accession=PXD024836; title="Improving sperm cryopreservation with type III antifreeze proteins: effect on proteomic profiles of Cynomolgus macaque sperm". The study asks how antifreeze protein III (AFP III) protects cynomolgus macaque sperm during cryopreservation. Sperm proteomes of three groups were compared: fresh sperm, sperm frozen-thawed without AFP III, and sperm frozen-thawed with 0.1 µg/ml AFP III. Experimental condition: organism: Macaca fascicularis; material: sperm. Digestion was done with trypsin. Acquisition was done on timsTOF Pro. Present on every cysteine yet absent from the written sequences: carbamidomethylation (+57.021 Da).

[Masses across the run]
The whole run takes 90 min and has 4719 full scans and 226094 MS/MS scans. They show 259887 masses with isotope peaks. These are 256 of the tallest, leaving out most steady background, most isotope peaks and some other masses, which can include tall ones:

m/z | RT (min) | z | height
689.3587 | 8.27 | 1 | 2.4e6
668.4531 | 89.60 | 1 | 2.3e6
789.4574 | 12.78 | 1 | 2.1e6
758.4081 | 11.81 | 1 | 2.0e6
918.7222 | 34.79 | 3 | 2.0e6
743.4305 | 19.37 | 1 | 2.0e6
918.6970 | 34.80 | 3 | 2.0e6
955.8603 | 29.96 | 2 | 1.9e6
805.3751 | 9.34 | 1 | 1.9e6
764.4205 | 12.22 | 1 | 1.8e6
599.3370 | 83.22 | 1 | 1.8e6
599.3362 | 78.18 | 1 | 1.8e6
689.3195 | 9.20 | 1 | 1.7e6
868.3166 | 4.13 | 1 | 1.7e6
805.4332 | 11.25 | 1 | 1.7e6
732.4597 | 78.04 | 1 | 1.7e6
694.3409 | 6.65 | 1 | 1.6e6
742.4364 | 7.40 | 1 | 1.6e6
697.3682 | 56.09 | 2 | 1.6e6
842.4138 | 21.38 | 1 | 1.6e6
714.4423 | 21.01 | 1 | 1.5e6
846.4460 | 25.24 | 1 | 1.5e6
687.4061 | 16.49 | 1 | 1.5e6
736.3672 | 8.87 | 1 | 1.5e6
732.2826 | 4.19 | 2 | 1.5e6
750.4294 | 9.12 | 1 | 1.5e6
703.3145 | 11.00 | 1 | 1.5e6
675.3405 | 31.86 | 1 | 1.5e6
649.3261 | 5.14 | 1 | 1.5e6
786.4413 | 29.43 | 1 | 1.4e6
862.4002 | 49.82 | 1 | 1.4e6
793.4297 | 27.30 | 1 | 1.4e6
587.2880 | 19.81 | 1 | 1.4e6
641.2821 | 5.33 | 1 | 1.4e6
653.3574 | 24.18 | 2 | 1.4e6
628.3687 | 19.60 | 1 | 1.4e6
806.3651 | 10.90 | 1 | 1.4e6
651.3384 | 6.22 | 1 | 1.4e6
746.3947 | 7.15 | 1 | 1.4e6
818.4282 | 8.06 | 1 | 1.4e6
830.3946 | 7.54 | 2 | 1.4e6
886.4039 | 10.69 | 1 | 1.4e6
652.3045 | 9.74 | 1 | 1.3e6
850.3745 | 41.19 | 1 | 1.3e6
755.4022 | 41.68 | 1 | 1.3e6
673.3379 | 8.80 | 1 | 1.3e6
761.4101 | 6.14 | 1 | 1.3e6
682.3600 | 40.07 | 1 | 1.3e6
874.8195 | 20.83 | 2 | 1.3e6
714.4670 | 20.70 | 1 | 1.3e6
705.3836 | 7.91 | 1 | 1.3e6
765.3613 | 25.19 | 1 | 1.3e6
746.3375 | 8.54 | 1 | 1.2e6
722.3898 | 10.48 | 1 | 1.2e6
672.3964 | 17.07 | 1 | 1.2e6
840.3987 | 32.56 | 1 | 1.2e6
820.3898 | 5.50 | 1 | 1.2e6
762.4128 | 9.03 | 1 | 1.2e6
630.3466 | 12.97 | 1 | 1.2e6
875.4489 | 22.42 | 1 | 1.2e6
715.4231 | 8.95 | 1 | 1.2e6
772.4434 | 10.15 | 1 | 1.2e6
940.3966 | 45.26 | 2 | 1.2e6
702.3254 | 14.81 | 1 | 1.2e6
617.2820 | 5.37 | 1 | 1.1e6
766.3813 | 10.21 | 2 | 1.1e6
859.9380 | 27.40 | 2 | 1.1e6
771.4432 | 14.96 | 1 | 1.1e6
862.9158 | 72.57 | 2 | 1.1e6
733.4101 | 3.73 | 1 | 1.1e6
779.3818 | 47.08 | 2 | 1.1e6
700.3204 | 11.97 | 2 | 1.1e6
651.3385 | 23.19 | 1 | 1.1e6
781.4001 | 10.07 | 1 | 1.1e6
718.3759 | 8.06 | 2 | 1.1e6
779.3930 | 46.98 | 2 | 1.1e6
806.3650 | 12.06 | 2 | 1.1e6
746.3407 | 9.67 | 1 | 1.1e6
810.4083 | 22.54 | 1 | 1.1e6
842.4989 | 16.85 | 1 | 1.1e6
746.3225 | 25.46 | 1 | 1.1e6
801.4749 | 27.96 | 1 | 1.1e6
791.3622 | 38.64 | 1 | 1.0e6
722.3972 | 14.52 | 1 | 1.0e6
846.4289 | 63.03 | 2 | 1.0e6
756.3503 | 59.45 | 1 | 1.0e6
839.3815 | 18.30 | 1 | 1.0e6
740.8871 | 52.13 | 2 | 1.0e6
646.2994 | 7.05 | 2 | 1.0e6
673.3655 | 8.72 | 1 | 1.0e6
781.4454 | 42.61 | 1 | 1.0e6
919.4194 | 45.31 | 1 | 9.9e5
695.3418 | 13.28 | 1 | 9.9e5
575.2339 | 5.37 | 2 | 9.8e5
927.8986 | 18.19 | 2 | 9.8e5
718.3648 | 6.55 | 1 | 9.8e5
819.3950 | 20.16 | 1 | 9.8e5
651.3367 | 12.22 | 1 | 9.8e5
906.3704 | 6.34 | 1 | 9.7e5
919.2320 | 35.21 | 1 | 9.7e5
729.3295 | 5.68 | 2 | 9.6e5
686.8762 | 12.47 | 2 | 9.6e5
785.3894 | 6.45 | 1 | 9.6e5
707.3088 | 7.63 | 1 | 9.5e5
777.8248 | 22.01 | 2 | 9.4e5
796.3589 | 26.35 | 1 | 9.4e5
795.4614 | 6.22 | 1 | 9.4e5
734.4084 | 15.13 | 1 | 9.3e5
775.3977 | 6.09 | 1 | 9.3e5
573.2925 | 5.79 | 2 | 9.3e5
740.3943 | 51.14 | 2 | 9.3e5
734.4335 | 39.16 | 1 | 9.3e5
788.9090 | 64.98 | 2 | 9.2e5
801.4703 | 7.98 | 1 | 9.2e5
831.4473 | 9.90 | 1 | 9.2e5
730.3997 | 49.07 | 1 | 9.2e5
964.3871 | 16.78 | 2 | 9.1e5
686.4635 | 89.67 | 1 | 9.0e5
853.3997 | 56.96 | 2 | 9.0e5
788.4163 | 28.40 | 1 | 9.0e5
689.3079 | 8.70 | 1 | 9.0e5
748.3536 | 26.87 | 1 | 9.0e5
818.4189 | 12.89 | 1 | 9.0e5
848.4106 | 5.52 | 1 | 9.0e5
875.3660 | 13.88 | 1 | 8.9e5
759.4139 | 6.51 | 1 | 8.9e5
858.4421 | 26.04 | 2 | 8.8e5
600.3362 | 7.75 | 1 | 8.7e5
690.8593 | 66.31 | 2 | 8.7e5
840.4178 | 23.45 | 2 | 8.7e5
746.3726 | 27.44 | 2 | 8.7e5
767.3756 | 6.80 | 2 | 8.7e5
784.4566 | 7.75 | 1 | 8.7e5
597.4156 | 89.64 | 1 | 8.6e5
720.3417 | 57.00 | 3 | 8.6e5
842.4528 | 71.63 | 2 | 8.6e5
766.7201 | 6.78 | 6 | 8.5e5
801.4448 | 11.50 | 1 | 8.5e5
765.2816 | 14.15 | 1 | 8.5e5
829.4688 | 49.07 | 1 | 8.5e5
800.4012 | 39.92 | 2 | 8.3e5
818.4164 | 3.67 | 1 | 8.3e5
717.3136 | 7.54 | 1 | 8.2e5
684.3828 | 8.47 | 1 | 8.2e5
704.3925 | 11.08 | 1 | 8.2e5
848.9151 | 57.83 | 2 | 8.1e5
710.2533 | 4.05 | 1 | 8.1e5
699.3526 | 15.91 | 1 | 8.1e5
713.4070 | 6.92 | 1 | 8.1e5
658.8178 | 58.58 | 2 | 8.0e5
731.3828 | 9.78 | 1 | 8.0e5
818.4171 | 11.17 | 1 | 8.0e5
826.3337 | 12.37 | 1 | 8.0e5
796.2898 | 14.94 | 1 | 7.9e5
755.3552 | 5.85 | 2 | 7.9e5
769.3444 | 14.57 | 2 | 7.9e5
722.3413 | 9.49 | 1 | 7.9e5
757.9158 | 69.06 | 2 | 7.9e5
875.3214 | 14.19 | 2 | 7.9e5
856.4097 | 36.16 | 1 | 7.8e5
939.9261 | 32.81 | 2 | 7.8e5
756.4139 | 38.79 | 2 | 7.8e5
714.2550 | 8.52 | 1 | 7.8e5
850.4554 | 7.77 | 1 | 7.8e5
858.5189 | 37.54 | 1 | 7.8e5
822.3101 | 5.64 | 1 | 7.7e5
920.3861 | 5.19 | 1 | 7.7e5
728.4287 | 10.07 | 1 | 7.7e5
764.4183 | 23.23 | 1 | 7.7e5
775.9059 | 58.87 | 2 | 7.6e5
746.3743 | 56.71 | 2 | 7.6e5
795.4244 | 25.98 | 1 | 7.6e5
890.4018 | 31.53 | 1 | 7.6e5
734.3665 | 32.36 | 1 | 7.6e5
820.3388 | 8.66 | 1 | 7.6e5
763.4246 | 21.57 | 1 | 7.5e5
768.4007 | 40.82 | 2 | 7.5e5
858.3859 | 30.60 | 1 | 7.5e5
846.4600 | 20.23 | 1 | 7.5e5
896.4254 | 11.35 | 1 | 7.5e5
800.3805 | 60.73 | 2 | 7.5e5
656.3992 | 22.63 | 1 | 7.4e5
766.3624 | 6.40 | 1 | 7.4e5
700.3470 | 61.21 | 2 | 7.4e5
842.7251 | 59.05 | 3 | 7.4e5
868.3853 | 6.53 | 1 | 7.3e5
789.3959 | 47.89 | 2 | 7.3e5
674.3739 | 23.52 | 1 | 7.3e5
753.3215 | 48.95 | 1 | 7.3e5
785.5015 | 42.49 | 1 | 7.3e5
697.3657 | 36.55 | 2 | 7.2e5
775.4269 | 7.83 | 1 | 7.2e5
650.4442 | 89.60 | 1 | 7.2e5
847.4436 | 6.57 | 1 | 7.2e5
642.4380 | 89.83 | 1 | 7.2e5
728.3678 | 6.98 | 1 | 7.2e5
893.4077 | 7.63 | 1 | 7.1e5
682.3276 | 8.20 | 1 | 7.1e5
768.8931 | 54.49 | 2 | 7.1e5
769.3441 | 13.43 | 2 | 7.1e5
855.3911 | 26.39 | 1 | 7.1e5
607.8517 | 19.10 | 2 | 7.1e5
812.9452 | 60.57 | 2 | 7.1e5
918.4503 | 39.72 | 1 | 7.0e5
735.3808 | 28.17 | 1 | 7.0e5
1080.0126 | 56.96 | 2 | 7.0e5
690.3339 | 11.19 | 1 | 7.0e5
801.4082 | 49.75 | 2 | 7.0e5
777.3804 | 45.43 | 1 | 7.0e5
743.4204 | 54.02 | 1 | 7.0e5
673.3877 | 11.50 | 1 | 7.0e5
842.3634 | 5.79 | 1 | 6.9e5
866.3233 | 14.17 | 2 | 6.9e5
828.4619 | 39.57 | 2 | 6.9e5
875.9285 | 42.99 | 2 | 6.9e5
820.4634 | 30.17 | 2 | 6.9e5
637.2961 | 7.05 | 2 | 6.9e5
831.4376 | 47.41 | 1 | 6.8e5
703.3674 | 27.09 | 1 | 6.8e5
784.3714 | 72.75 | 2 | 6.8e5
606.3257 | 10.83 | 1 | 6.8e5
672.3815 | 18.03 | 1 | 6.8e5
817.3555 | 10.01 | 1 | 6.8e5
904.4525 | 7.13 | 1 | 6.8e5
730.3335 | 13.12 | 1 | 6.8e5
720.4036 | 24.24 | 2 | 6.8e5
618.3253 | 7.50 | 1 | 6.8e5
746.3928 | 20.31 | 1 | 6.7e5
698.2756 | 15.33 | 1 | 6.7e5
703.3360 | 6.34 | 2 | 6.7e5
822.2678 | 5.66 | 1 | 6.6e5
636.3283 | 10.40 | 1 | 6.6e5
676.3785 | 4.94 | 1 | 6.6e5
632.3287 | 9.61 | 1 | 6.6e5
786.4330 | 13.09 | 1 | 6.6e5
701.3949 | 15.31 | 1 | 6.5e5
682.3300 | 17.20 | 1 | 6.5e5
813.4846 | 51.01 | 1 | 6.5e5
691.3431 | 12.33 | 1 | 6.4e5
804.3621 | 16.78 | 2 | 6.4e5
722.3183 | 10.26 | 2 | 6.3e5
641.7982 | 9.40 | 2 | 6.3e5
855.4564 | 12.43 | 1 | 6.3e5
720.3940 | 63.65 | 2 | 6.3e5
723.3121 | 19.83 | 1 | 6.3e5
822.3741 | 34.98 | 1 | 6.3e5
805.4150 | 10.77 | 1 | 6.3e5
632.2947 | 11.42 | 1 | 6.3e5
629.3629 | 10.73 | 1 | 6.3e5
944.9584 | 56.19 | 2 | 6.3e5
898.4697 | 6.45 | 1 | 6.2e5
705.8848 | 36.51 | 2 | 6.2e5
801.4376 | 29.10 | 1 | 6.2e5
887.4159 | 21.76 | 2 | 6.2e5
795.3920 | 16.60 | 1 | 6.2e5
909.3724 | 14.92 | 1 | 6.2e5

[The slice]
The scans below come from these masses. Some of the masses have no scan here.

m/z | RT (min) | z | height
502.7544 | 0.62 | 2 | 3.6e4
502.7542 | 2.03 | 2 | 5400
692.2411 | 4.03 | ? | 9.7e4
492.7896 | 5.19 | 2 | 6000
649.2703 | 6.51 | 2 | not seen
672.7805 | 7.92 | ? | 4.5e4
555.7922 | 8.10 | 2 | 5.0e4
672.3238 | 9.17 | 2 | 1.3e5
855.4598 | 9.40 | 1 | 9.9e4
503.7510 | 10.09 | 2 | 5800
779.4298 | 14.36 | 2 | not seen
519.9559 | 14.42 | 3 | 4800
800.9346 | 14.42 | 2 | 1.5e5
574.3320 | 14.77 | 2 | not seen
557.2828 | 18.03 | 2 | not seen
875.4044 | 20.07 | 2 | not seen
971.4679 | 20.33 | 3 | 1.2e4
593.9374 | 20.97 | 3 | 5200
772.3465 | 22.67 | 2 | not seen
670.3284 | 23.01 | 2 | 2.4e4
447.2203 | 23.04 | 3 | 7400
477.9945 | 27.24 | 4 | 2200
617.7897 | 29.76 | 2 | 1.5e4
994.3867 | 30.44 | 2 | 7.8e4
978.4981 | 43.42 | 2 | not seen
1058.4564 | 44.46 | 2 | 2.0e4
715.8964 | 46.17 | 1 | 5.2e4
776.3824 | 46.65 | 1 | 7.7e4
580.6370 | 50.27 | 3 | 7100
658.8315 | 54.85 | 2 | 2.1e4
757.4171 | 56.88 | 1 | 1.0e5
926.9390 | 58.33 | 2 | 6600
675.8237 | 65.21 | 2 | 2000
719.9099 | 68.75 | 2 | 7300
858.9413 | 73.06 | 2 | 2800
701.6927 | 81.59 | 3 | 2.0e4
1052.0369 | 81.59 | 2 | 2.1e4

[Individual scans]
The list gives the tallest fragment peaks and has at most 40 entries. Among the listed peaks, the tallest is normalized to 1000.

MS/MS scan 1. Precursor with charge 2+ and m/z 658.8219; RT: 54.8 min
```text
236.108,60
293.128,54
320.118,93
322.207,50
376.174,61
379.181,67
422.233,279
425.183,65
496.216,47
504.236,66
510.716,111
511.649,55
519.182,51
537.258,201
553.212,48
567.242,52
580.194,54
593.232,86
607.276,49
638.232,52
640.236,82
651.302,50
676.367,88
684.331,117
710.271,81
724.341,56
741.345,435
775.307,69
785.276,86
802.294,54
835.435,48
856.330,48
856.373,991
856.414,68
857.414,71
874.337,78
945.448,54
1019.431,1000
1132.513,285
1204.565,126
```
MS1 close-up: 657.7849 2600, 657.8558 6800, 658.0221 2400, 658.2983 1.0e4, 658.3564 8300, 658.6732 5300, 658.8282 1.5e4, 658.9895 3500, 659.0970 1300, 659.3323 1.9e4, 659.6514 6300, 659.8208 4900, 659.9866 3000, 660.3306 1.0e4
Fragment annotation:
ion	m/z
y4	422.233
y5 +D	537.258
y6 +F	684.331
y7 +G	741.345
y8 +D	856.373
y9 +Y	1019.431
y10 +I	1132.513
int(DGF)	320.118
Proposed peptide: LAIYDGFDGFAK (0.99)

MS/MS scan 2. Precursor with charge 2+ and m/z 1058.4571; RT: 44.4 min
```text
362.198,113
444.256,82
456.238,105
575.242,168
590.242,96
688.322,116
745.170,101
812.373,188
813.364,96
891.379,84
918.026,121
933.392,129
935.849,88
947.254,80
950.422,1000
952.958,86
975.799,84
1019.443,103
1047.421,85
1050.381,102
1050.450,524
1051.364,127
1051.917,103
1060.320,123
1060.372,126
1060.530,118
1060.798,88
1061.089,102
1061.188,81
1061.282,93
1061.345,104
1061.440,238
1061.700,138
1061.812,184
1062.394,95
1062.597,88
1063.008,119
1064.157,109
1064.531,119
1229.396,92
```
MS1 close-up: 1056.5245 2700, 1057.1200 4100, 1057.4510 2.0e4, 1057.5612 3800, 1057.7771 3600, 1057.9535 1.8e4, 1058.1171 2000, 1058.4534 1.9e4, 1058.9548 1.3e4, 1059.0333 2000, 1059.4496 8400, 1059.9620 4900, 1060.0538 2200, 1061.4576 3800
Fragment annotation:
ion	m/z
y6	812.373
y15(2+)	950.422
b5	575.242
b6 +I	688.322
Proposed peptide: TDPNFINNCLDAHNEWR (0.60); or other (0.40)

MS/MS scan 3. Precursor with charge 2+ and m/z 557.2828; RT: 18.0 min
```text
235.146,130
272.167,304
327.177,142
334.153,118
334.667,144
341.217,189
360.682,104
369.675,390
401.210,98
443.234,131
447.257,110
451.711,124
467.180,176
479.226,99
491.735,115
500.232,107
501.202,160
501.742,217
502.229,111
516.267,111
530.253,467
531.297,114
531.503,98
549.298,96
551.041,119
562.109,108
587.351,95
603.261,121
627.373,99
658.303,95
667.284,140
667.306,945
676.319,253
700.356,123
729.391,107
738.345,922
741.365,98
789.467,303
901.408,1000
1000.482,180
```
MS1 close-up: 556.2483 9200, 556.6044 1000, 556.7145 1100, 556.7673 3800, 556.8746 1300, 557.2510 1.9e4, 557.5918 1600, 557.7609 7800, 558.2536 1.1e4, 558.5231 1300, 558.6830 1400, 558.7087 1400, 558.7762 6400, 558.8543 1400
Fragment annotation:
ion	m/z
y2 +PR	272.167
y3 +E	401.210
y4 +E	530.253
y5 +H	667.306
y5(2+)	334.153
y6 +A	738.345
y6(2+)	369.675
y7 +Y	901.408
y8 +V	1000.482
b4	447.257
y8-H2O(2+)	491.735
int(AHEE)	467.180
int(YAHE)	501.202
Proposed peptide: IVYAHEEPR (0.99)

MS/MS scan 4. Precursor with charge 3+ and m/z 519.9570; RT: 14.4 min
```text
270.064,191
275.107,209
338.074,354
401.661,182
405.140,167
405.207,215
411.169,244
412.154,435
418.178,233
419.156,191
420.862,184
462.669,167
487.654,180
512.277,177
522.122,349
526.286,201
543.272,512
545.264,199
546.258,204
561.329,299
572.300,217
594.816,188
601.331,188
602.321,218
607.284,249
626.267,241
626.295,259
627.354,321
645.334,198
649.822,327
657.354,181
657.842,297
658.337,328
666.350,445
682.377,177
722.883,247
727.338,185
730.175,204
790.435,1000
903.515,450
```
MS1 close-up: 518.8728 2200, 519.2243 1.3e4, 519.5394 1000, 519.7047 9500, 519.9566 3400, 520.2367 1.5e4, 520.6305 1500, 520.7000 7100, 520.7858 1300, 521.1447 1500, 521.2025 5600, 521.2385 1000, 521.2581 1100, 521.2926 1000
Fragment annotation:
ion	m/z
y5	561.329
y7 +TQ	790.435
y8 +L	903.515
y10(2+) +YH	602.321
y11(2+) +Q	666.350
y9-NH3(2+)	512.277
y11-NH3(2+)	657.842
int(IQY)	405.207
Proposed peptide: LIQYHLTQQTKGK (0.90)

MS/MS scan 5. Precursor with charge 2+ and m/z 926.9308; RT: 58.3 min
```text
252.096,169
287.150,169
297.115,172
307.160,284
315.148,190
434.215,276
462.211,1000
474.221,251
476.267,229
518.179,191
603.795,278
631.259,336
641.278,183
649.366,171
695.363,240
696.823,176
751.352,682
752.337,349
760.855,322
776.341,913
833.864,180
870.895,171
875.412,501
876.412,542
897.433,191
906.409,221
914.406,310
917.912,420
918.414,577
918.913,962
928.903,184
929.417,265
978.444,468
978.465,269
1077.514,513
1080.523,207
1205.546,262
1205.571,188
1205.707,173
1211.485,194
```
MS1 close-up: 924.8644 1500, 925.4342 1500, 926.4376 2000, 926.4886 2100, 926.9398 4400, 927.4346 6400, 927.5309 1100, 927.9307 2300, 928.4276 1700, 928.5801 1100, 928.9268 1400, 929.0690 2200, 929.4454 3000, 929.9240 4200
Fragment annotation:
ion	m/z
y4	476.267
y8	978.444
y9 +V	1077.514
y10 +Q	1205.571
b3 +WFQ	462.211
b5 +WQ	776.341
b6 +V	875.412
y12-H2O(2+)	751.352
b4-NH3	631.259
a3	434.215
p-NH3(2+)	918.414
b6 iso1	876.412
p-NH3(2+) iso1	918.913
Proposed peptide: WFQWQVNQMEEISK (0.90)

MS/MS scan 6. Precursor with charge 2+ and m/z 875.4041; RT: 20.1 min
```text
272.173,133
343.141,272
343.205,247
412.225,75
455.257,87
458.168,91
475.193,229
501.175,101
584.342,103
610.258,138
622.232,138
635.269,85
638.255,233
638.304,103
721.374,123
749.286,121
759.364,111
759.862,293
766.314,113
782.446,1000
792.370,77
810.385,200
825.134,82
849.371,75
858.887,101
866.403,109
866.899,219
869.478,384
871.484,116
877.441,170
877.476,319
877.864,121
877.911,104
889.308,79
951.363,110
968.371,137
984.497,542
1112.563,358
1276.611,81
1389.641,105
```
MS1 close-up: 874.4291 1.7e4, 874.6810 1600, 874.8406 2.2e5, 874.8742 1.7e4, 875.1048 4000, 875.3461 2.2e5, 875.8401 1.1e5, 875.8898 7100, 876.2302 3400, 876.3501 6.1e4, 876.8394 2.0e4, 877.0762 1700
Fragment annotation:
ion	m/z
y2 +PR	272.173
y3 +A	343.205
y5 +LQ	584.342
y7 +PT	782.446
y8 +S	869.478
y9 +D	984.497
y10 +Q	1112.563
y13(2+) +QNY	759.364
b4	475.193
b5 +Y	638.255
b6 +Q	766.314
b8 +DS	968.371
b3-H2O	343.141
b4-NH3	458.168
b6-NH3	749.286
a5	610.258
p-H2O(2+)	866.403
p-NH3(2+)	866.899
Proposed peptide: MTQNYQDSPTLQAPR (0.99)

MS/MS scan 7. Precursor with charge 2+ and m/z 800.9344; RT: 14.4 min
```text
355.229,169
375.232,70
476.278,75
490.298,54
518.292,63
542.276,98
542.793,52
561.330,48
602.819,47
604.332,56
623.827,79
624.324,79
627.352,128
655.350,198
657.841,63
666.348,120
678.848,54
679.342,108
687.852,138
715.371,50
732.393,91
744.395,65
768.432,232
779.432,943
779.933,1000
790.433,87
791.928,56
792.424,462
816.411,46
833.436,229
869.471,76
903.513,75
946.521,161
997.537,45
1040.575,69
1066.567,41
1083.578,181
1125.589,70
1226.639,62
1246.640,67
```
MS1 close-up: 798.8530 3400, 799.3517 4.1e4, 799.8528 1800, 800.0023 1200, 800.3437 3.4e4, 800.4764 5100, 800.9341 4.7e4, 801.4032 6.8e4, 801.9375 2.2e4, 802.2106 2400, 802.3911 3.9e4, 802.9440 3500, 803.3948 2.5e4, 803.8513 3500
Relative to scan 4, this peptide measures about 43.01 Da heavier. Moved by the same mass, divided by the ion's charge: scan 4's y5 to 604.332, y7 to 833.436, y8 to 946.521, y10(2+) to 623.827, y11(2+) to 687.852.
Fragment annotation:
ion	m/z
y3 +K[Carbamyl]GK	375.232
y4 +T	476.278
y5 +Q	604.332
y6 +Q	732.393
y7 +T	833.436
y8 +L	946.521
y9 +H	1083.578
y10 +Y	1246.640
y10(2+)	623.827
y11(2+) +Q	687.852
y12(2+) +I	744.395
b3 +LIQ	355.229
b4 +Y	518.292
b5 +H	655.350
b6 +L	768.432
b7 +T	869.471
b8 +Q	997.537
b9 +Q	1125.589
b10 +T	1226.639
y6-NH3	715.371
y7-NH3	816.411
y11-H2O(2+)	678.848
y11-NH3(2+)	679.342
a4	490.298
a5	627.352
p-H2O(2+)	791.928
p-NH3(2+)	792.424
y10(2+) iso1	624.324
Proposed peptide: LIQYHLTQQTK[Carbamyl]GK (0.85); or other (0.15)

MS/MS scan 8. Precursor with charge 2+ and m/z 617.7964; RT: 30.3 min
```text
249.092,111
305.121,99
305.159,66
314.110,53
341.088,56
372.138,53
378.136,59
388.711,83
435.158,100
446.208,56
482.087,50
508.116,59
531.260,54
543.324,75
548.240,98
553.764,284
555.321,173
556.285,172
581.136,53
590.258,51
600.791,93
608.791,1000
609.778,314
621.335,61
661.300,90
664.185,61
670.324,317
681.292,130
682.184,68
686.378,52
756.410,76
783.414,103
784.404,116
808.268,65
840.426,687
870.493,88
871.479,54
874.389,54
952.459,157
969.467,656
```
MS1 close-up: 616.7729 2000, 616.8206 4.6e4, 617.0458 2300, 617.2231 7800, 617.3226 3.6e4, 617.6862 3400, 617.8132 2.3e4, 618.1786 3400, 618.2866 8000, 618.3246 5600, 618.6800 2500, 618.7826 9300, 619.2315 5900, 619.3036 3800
Fragment annotation:
ion	m/z
y4	556.285
y5 +N	670.324
y6 +I	783.414
y7 +G	840.426
y8 +E	969.467
y9(2+) +H	553.764
y2-NH3	305.159
y8-NH3	952.459
b2-NH3	249.092
b3-NH3	378.136
b4-NH3	435.158
b5-NH3	548.240
b6-H2O	661.300
p-H2O(2+)	608.791
Proposed peptide: QHEGINSFFR (0.99)

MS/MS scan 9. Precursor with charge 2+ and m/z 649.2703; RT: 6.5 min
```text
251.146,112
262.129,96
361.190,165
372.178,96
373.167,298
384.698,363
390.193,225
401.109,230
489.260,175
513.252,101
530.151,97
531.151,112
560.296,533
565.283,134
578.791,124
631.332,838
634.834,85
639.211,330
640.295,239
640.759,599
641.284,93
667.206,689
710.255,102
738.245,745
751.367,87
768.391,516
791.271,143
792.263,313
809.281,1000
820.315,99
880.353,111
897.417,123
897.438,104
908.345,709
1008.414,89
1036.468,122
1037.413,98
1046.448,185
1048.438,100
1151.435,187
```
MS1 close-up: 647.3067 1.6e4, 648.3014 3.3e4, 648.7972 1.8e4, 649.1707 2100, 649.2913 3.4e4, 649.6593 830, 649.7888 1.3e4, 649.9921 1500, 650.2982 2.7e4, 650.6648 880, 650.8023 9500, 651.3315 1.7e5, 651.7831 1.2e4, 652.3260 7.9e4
Fragment annotation:
ion	m/z
y3 +QDK	390.193
y4 +V	489.260
y5 +A	560.296
y6 +A	631.332
y7 +H	768.391
y7(2+)	384.698
y8 +E	897.438
b3 +CEQ[Ammonia-loss]	401.109
b4 +E	530.151
b5 +H	667.206
b6 +A	738.245
b7 +A	809.281
b8 +V	908.345
b10 +QD	1151.435
y3-H2O	372.178
y3-NH3	373.167
y7-NH3	751.367
b7-H2O	791.271
b7-NH3	792.263
a5	639.211
a8	880.353
p-NH3(2+)	640.759
Proposed peptide: CEQ[Ammonia-loss]EHAAVQDK (0.70); or other (0.30)

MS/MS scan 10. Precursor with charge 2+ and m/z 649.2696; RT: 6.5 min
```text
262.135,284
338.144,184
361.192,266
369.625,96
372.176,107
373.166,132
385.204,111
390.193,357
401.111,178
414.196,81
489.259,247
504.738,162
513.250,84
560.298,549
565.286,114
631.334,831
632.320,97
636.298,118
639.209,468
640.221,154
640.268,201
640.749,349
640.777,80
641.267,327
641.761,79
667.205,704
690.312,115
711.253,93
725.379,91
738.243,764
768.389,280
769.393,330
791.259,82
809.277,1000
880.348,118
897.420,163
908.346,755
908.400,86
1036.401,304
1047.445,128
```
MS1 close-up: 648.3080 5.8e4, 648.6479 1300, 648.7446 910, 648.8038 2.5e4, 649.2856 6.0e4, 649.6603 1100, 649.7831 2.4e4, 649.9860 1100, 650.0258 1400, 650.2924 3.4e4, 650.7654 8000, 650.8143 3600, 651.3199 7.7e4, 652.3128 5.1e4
Fragment annotation:
ion	m/z
y2 +DK	262.135
y3 +Q	390.193
y4 +V	489.259
y5 +A	560.298
y6 +A	631.334
y7 +H	768.389
y9(2+) +Q[Ammonia-loss]E	504.738
b3 +CEQ[Ammonia-loss]	401.111
b5 +EH	667.205
b6 +A	738.243
b6(2+)	369.625
b7 +A	809.277
b8 +V	908.346
b9 +Q	1036.401
y3-NH3	373.166
b7-H2O	791.259
a5	639.209
a8	880.348
p-H2O(2+)	640.268
p-NH3(2+)	640.749
int(EHA)	338.144
int(AVQD)	414.196
Proposed peptide: CEQ[Ammonia-loss]EHAAVQDK (0.75); or other (0.25)

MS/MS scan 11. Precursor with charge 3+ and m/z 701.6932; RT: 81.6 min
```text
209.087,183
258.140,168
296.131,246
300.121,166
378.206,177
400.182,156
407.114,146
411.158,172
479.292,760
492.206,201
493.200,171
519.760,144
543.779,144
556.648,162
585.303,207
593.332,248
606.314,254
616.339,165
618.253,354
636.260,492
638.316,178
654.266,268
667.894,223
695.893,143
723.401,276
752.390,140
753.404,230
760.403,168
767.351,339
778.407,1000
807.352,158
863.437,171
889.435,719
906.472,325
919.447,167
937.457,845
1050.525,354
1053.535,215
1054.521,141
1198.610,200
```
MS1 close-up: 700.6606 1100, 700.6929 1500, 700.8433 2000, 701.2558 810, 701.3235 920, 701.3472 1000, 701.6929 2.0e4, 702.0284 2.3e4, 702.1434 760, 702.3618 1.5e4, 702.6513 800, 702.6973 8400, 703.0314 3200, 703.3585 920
Fragment annotation:
ion	m/z
y4	479.292
y5 +N	593.332
y7 +GQ	778.407
y8 +Q	906.472
y9 +F	1053.535
b7	654.266
b8 +L	767.351
b10 +LG	937.457
b11 +L	1050.525
y8-NH3	889.435
b2-H2O	209.087
b5-H2O	492.206
b7-H2O	636.260
b10-H2O	919.447
int(SGL)	258.140
Proposed peptide: EPAPDSGLLGLFQGQNPLLH (0.90)

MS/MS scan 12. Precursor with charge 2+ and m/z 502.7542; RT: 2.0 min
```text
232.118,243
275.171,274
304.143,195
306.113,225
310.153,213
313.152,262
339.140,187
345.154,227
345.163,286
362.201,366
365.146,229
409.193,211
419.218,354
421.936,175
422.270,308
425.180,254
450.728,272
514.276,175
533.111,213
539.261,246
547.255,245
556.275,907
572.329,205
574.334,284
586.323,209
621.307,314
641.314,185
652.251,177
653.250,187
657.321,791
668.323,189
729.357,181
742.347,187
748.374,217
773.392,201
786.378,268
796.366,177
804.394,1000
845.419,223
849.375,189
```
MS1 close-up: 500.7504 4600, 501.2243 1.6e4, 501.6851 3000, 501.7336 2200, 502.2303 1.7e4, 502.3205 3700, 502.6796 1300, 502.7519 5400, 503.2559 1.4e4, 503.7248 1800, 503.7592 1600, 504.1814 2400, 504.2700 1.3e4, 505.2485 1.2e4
Fragment annotation:
ion	m/z
y2 +QK	275.171
y3 +S	362.201
y4 +G	419.218
y5 +H	556.275
y6 +T	657.321
y7 +F	804.394
y5-NH3	539.261
y7-H2O	786.378
b6-H2O(2+)	313.152
Proposed peptide: TVFTHGSQK (0.99)

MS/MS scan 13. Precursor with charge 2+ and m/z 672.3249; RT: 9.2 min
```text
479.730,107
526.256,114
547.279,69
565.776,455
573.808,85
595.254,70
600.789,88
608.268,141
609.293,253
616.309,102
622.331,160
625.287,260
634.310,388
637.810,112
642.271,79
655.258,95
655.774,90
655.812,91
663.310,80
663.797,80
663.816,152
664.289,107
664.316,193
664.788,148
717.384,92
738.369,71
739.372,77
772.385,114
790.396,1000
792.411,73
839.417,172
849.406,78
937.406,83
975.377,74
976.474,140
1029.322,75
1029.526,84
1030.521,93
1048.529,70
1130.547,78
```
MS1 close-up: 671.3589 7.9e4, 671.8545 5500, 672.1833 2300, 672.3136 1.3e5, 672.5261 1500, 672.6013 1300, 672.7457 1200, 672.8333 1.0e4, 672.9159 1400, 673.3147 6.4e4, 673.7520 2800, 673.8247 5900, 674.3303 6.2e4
Fragment annotation:
ion	m/z
y5	547.279
y6 +S	634.310
y8 +GV	790.396
y11 +GT[Dehydrated]V	1029.526
y6-H2O	616.309
y8-H2O	772.385
p-NH3(2+)	663.816
p-NH3(2+) iso1	664.316
y11 iso1	1030.521
Proposed peptide: ANEGT[Dehydrated]VGVSAATER (0.25); or ANE[Dehydrated]GTVGVSAATER (0.10); or other (0.65)
The doubt is over which residue is modified.

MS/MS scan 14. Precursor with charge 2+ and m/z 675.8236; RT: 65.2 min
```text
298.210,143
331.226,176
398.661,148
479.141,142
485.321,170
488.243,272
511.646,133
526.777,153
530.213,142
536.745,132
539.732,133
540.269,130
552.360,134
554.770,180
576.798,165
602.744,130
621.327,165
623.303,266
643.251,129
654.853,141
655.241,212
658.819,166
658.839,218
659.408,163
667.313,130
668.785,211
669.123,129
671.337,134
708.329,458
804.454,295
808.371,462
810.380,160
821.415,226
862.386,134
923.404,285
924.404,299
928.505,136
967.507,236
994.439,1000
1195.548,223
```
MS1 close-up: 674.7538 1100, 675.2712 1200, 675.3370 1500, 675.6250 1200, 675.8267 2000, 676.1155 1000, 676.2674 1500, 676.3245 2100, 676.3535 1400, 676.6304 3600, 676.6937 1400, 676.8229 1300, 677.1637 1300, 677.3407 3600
Fragment annotation:
ion	m/z
y6	808.371
y7 +D	923.404
y8 +A	994.439
p-NH3(2+)	667.313
y7 iso1	924.404
Proposed peptide: GVSLADWMCLAK (0.90)

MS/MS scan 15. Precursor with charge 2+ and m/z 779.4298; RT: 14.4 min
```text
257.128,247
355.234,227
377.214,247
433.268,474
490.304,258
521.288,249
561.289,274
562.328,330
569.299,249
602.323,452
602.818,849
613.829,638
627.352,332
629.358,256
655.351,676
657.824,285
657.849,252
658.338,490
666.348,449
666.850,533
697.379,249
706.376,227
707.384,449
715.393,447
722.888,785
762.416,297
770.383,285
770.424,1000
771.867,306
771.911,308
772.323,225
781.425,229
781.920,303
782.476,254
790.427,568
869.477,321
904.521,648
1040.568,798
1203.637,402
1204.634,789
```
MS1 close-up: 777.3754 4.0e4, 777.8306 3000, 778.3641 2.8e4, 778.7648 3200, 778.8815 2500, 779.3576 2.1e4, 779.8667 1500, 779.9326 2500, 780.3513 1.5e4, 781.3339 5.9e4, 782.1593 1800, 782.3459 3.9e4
The same neutral mass as scan 4, in a different charge state and at about the same time. The peaks in common include scan 4's y7, y10(2+) and y11(2+).
Fragment annotation:
ion	m/z
y4	433.268
y7 +TQQ	790.427
y9 +HL	1040.568
y10 +Y	1203.637
y10(2+)	602.323
y11(2+) +Q	666.348
y12(2+) +I	722.888
b3 +LIQ	355.234
b5 +YH	655.351
b7 +LT	869.477
b10(2+) +QQT	613.829
b12(2+) +KG	706.376
y11-NH3(2+)	657.849
b12-H2O(2+)	697.379
a5	627.352
p-H2O(2+)	770.424
y11(2+) iso1	666.850
Proposed peptide: LIQYHLTQQTKGK (0.99)

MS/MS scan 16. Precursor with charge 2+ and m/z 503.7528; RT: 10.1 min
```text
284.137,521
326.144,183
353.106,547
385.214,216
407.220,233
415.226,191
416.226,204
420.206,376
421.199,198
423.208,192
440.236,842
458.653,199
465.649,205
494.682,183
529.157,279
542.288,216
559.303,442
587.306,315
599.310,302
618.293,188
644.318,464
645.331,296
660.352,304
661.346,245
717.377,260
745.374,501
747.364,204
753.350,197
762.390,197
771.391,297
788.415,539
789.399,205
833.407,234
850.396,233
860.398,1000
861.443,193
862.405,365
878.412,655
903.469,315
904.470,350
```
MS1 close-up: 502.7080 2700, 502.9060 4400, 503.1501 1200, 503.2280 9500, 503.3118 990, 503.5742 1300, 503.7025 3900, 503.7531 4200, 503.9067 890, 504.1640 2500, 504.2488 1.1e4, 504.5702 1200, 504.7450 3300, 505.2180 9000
Fragment annotation:
ion	m/z
y4	420.206
y5(2+) +F	284.137
y6 +W	753.350
y7 +P	850.396
b3 +RPW	440.236
b4 +F	587.306
b6 +TG	745.374
b7 +D	860.398
b3-NH3	423.208
a6	717.377
Proposed peptide: RPWFTGDK (0.99)

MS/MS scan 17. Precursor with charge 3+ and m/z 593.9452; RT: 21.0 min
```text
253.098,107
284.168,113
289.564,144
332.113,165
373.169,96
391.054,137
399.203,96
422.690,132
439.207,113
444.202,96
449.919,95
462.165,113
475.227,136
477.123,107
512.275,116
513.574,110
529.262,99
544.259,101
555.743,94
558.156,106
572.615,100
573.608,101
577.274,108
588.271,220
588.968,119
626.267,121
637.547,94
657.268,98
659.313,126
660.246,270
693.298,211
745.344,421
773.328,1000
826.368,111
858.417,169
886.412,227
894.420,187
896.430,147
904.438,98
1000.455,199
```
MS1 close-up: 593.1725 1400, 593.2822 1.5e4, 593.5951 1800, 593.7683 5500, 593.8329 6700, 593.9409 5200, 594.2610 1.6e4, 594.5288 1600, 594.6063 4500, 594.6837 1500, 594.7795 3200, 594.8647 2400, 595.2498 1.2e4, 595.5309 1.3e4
Fragment annotation:
ion	m/z
y2 +HK	284.168
y4 +DL	512.275
y7 +NMH	894.420
b6	660.246
b7 +I	773.328
b8 +I	886.412
b9 +N	1000.455
b11-NH3(2+)	626.267
a8	858.417
p-NH3(3+)	588.271
Proposed peptide: DTDRDGIINMHDLHK (0.99)

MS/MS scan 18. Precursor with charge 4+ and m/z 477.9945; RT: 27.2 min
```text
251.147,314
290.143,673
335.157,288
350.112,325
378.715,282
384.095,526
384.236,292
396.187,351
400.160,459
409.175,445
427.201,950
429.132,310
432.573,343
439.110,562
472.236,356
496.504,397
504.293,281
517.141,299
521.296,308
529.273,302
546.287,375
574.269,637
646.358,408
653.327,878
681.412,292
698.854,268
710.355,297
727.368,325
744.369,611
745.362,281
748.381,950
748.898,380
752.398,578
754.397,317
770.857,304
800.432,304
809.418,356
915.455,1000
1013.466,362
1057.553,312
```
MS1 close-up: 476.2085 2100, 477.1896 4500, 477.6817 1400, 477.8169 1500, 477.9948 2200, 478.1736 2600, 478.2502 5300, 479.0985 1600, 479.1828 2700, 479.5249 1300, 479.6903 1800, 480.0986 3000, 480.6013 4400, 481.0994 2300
Fragment annotation:
ion	m/z
y2 +DR	290.143
y3 +H	427.201
y4 +F	574.269
y6 +GL	744.369
y9 +PGD	1013.466
y12(2+) +NIR	698.854
y13(2+) +V	748.381
b2 +IH	251.147
int(FHD)	400.160
Proposed peptide: IHYVNIRPGDGLFHDR (0.99)

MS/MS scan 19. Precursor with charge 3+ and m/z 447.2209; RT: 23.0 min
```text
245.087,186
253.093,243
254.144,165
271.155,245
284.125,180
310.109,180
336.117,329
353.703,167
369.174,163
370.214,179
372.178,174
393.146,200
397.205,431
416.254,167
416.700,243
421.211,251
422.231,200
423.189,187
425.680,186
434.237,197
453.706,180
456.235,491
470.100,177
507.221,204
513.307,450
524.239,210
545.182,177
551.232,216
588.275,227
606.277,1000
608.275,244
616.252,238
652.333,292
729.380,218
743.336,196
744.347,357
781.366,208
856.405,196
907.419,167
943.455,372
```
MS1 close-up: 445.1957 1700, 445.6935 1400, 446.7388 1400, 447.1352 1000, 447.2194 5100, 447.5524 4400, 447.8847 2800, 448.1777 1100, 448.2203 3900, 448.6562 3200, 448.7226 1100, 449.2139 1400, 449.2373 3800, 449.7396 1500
Fragment annotation:
ion	m/z
y3 +TWK	434.237
y5 +DG	606.277
y6 +H	743.336
y6(2+)	372.178
y8 +SI	943.455
b3 +PEG	284.125
b4 +L	397.205
y5-H2O	588.275
int(HDG)	310.109
Proposed peptide: PEGLSIHDGTWK (0.65); or other (0.35)

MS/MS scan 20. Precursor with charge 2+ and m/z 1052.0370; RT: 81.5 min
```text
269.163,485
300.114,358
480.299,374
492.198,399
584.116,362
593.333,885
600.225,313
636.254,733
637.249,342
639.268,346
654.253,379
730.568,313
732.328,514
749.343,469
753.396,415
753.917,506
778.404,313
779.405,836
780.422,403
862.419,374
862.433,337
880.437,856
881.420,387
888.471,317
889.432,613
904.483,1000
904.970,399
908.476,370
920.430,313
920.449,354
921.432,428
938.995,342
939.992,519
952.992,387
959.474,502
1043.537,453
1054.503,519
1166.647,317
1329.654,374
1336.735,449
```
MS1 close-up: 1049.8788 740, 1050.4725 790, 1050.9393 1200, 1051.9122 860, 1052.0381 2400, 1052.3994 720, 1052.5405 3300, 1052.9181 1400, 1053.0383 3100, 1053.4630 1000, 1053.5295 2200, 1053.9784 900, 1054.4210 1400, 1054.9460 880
Fragment annotation:
ion	m/z
y2 +LH	269.163
y5 +NPL	593.333
y10	1166.647
y12 +LG	1336.735
y14(2+) +GL	753.917
y18(2+)	938.995
b9	880.437
b7-H2O	636.254
b8-H2O	749.343
b9-H2O	862.433
p-NH3(2+)	1043.537
Proposed peptide: EPAPDSGLLGLFQGQNPLLH (0.90)

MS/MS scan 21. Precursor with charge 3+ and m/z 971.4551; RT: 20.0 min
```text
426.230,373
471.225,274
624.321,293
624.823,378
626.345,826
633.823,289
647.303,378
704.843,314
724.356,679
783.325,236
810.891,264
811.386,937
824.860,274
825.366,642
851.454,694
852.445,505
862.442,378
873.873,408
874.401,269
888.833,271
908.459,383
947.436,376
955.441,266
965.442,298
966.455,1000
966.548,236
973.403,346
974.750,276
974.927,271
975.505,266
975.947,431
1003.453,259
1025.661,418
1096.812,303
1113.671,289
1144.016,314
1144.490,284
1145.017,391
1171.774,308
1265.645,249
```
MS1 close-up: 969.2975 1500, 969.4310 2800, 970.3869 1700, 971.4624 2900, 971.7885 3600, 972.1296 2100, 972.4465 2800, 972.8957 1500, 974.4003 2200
Fragment annotation:
ion	m/z
y6	626.345
y9 +PGA	851.454
y9(2+)	426.230
y18(2+)	810.891
y21(2+) +TGD	947.436
b7	724.356
b25(2+)	1144.016
b20-H2O(2+)	965.442
Proposed peptide: KPSAPNEPPTTGDPDGSPTTGGPGAPGEVPK (0.60); or other (0.40)

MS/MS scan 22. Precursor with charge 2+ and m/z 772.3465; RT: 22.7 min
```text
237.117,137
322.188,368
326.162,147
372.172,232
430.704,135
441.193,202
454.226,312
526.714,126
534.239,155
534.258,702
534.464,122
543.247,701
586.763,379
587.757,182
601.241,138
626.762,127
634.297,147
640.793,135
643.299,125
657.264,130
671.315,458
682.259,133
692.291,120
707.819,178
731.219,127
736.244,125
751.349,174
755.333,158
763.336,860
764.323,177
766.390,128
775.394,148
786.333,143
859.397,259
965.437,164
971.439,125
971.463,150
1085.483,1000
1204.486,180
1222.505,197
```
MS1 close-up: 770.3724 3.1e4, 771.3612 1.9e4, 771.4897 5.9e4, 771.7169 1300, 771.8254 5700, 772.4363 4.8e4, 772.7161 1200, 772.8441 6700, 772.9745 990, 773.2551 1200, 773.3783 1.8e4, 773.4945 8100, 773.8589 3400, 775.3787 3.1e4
Fragment annotation:
ion	m/z
y2 +FR	322.188
y4 +PD	534.258
y5 +H	671.315
y7 +ST	859.397
y9 +PE	1085.483
y9(2+)	543.247
y10(2+) +S	586.763
y11(2+) +L	643.299
y12(2+) +E	707.819
b3 +EEL	372.172
b11	1222.505
y6-NH3	755.333
y9-H2O(2+)	534.239
y11-H2O(2+)	634.297
b4-H2O	441.193
b11-H2O	1204.486
p-H2O(2+)	763.336
Proposed peptide: EELSPESTHPDFR (0.99)

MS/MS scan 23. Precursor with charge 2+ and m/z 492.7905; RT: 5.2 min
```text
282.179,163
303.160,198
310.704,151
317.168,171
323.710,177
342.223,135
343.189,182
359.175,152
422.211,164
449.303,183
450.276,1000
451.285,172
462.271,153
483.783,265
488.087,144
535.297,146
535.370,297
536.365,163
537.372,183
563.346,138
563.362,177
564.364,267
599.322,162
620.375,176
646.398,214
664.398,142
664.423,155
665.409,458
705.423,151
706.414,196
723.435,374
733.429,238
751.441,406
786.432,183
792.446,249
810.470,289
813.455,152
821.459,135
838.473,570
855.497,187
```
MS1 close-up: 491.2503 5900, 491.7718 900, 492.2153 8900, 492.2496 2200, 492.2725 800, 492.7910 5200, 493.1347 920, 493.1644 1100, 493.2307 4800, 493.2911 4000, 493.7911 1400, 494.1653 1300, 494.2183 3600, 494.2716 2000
Fragment annotation:
ion	m/z
y5	535.297
b4	450.276
b5 +L	563.362
b7 +TS	751.441
b8 +S	838.473
y3-H2O	303.160
y8-H2O	810.470
b6-H2O	646.398
b7-H2O	733.429
a5	535.370
p-H2O(2+)	483.783
Proposed peptide: RPPVLTSSK (0.98)

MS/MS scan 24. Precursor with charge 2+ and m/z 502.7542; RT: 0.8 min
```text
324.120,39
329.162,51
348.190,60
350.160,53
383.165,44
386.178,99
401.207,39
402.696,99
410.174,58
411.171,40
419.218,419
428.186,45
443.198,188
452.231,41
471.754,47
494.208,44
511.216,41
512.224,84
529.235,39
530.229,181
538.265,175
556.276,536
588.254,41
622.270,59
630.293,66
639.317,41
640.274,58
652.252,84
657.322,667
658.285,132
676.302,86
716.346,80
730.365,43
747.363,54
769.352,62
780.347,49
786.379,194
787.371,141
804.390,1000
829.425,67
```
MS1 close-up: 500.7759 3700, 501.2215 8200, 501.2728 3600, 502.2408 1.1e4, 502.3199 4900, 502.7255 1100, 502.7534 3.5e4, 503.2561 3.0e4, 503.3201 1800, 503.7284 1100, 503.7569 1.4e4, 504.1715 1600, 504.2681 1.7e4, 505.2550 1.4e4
The same precursor as scan 12. Shared peaks include that scan's y4, y5, y6 and y7.
Fragment annotation:
ion	m/z
y4	419.218
y5 +H	556.276
y6 +T	657.322
y6(2+)	329.162
y7 +F	804.390
y7(2+)	402.696
y8(2+) +V	452.231
b3 +TVF	348.190
y4-H2O	401.207
y5-H2O	538.265
y6-H2O	639.317
y7-H2O	786.379
y7-NH3	787.371
int(THGS)	383.165
int(FTH)	386.178
int(HGSQ)	410.174
int(FTHG)	443.198
Proposed peptide: TVFTHGSQK (0.99)

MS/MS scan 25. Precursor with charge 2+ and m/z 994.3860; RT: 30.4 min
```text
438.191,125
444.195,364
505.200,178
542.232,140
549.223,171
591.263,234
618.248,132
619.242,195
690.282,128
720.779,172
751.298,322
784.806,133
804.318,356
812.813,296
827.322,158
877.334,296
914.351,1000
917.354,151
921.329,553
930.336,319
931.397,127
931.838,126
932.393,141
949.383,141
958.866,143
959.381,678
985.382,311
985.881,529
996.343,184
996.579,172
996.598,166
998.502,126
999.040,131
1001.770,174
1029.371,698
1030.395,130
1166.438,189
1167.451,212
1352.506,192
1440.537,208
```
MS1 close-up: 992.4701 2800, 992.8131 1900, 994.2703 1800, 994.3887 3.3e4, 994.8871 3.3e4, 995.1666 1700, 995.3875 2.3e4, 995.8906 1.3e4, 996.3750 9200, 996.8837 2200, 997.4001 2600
Fragment annotation:
ion	m/z
y3 +HCK	444.195
y4 +F	591.263
y5 +C	751.298
y6 +Y	914.351
y7 +D	1029.371
y8 +H	1166.438
y9 +W	1352.506
y12(2+) +GQS	812.813
y13(2+) +E	877.334
y14(2+) +Y	958.866
b5	549.223
b8 +SWH	959.381
b10(2+) +DY	619.242
b14(2+)	921.329
b6-H2O	618.248
b7-H2O	804.318
a8	931.397
p-H2O(2+)	985.382
a8 iso1	932.393
p-H2O(2+) iso1	985.881
y8 iso1	1167.451
Proposed peptide: AYEGQSWHDYCFHCK (0.99)

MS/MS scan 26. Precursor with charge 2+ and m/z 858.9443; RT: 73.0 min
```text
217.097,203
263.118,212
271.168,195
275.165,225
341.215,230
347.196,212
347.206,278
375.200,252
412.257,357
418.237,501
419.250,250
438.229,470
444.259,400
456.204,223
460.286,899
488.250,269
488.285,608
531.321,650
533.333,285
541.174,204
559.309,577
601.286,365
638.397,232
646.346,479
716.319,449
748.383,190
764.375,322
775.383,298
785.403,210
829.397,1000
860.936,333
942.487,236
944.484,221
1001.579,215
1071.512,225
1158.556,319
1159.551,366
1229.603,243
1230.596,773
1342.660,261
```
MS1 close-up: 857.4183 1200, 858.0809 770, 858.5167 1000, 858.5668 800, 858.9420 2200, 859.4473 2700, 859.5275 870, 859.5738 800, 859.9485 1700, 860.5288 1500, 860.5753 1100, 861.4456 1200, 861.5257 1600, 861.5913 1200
Fragment annotation:
ion	m/z
y2 +QK	275.165
y3 +Y	438.229
y4 +Y	601.286
y5 +D	716.319
y6 +L	829.397
y7 +I	942.487
y8 +E	1071.512
y9 +S	1158.556
y10 +A	1229.603
y11 +L	1342.660
y14(2+) +GGL	785.403
b4	375.200
b5 +L	488.285
b6 +A	559.309
b7 +S	646.346
b8 +E	775.383
b10 +IL	1001.579
y13-NH3(2+)	748.383
a4	347.206
a5	460.286
a6	531.321
int(GGLL)	341.215
y9 iso1	1159.551
Proposed peptide: FGGLLASEILDYYQK (0.90)

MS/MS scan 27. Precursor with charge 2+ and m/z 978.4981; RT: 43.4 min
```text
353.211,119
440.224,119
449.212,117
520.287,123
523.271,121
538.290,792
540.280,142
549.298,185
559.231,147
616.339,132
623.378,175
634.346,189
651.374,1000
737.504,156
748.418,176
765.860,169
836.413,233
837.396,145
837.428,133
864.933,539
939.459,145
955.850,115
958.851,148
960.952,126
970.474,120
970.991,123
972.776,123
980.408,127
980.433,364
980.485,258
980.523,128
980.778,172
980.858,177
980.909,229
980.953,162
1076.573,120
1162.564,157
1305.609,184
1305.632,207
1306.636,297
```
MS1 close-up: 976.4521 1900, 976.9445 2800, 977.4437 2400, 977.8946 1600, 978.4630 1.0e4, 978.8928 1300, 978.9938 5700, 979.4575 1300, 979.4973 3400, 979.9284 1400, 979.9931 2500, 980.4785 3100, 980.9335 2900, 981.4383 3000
Fragment annotation:
ion	m/z
y5	549.298
y8 +ESA	836.413
y13	1305.632
y18(2+)	864.933
b6	538.290
b7 +L	651.374
b8 +P	748.418
b6-H2O	520.287
b7-NH3	634.346
y13 iso1	1306.636
Proposed peptide: VQGPGVLPGLDSESASSSIR (0.90)

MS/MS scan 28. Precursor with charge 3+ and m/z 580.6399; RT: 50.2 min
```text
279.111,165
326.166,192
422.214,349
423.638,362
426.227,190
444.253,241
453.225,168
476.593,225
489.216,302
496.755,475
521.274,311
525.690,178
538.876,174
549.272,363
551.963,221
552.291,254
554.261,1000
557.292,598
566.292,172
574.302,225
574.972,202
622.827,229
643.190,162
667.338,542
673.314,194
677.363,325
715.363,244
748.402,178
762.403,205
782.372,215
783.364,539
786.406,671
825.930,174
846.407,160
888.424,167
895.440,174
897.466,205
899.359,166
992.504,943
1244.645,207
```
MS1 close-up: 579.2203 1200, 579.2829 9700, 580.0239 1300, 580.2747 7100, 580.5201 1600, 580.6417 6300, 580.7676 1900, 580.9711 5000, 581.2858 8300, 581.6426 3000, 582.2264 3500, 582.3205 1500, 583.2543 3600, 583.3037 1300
Fragment annotation:
ion	m/z
y4	554.261
y5 +I	667.338
y6 +D	782.372
y7 +L	895.440
y8 +P	992.504
y8(2+)	496.755
y14(2+)	786.406
b8	748.402
y9-NH3(2+)	552.291
y15-H2O(2+)	825.930
b6-H2O	489.216
p-NH3(3+)	574.972
int(FM)	279.111
int(PLD)	326.166
int(PSGHGL)	549.272
int(PLDIEF)	715.363
Proposed peptide: APSGHGLKPLDIEFMK (0.90)

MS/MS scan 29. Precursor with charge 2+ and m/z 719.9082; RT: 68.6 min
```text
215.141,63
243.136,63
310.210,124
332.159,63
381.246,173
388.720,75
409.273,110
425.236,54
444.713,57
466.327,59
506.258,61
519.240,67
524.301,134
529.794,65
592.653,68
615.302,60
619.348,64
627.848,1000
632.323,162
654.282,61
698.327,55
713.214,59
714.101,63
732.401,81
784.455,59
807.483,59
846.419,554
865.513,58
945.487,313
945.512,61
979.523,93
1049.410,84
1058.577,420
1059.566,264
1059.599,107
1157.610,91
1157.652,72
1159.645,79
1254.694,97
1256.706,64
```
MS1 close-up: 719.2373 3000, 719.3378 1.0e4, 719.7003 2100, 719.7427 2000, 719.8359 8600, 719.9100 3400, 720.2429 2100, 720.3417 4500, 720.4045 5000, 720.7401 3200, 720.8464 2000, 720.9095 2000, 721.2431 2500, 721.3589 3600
Fragment annotation:
ion	m/z
y4	519.240
y5 +L	632.323
y7 +DV	846.419
y8 +V	945.512
y9 +L	1058.577
y9(2+)	529.794
y10 +V	1157.652
y11 +P	1254.694
y11(2+)	627.848
b4	381.246
b8	807.483
y5-NH3	615.302
y11-NH3(2+)	619.348
int(IPV)	310.210
int(PVLVD)	524.301
Proposed peptide: AIPVLVDVLQDTR (0.99)

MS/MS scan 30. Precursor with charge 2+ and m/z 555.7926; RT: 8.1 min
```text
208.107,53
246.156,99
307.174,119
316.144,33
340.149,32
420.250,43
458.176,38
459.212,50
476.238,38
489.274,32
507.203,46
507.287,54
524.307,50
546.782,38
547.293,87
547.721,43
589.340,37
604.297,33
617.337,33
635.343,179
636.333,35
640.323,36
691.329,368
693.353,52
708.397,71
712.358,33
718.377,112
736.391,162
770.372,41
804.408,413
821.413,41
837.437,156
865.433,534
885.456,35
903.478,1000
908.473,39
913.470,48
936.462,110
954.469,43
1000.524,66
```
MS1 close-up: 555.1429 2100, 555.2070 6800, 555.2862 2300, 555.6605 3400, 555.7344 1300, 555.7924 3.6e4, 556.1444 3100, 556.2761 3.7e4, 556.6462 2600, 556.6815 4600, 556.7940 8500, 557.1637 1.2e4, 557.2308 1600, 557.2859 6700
Fragment annotation: nothing assigned
Proposed peptide: not identified

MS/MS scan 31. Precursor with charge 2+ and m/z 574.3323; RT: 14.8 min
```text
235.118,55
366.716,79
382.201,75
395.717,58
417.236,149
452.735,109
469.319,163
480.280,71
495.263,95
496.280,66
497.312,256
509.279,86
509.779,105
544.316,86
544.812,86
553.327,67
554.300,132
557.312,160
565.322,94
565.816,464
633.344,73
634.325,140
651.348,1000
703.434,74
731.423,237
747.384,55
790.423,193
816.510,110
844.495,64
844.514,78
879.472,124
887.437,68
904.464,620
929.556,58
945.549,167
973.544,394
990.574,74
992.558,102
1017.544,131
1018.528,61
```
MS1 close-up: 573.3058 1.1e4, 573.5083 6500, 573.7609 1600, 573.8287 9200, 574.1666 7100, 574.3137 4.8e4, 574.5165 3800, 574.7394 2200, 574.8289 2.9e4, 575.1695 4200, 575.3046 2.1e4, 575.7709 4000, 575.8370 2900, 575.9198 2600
Fragment annotation:
ion	m/z
y3 +LER	417.236
y4 +H	554.300
y5 +P	651.348
b4	497.312
b6 +PH	731.423
b7 +L	844.514
b8 +E	973.544
y5-H2O	633.344
y5-NH3	634.325
y6-NH3	790.423
y6-NH3(2+)	395.717
y7-NH3	904.464
y7-NH3(2+)	452.735
y8-NH3	1017.544
y8-NH3(2+)	509.279
b4-NH3	480.280
a4	469.319
a7	816.510
a8	945.549
p-H2O(2+)	565.322
p-NH3(2+)	565.816
int(PH)	235.118
y8-NH3(2+) iso1	509.779
Proposed peptide: LINRPHLER (0.99)

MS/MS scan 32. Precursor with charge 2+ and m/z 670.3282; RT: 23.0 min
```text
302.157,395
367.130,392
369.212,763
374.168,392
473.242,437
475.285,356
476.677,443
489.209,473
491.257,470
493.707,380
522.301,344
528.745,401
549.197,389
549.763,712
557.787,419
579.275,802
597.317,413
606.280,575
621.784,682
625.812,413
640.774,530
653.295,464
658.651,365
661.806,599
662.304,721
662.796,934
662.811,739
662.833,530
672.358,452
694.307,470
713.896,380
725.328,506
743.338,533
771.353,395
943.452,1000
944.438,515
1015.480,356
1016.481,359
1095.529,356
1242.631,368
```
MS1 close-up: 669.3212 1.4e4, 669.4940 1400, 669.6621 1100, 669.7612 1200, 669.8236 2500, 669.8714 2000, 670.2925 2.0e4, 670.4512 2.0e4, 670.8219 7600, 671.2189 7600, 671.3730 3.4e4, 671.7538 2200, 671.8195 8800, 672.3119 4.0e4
Fragment annotation:
ion	m/z
y4	491.257
y5 +D	606.280
y6 +H	743.338
y8 +SI	943.452
b6	597.317
y4-H2O	473.242
y6-H2O	725.328
Proposed peptide: PEGLSIHDGTWK (0.90)

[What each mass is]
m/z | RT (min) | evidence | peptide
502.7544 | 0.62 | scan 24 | TVFTHGSQK
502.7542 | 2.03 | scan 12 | TVFTHGSQK
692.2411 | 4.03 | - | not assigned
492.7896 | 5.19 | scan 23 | RPPVLTSSK
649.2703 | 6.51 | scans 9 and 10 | CEQ[Ammonia-loss]EHAAVQDK (uncertain)
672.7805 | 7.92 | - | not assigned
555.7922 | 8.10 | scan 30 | not assigned
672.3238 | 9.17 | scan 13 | ANEGT[Dehydrated]VGVSAATER (only a guess)
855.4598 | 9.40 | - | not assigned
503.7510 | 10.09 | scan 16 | RPWFTGDK
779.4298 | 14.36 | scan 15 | LIQYHLTQQTKGK
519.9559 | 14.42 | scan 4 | LIQYHLTQQTKGK
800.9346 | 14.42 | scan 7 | LIQYHLTQQTK[Carbamyl]GK
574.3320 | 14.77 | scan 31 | LINRPHLER
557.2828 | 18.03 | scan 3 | IVYAHEEPR
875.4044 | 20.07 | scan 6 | MTQNYQDSPTLQAPR
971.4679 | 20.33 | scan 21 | KPSAPNEPPTTGDPDGSPTTGGPGAPGEVPK (uncertain)
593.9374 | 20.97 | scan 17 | DTDRDGIINMHDLHK
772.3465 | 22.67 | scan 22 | EELSPESTHPDFR
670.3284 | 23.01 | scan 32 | PEGLSIHDGTWK
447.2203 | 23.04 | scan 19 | PEGLSIHDGTWK (uncertain)
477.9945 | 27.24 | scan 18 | IHYVNIRPGDGLFHDR
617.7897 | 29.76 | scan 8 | QHEGINSFFR
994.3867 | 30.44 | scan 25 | AYEGQSWHDYCFHCK
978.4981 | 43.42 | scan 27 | VQGPGVLPGLDSESASSSIR
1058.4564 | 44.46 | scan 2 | TDPNFINNCLDAHNEWR (uncertain)
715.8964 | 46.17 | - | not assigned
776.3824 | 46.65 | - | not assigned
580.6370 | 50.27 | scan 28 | APSGHGLKPLDIEFMK
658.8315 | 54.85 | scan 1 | LAIYDGFDGFAK
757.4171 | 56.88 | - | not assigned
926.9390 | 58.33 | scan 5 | WFQWQVNQMEEISK
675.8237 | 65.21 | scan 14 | GVSLADWMCLAK
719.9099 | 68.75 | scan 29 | AIPVLVDVLQDTR
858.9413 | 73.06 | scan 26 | FGGLLASEILDYYQK
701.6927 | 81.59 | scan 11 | EPAPDSGLLGLFQGQNPLLH
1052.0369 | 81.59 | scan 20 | EPAPDSGLLGLFQGQNPLLH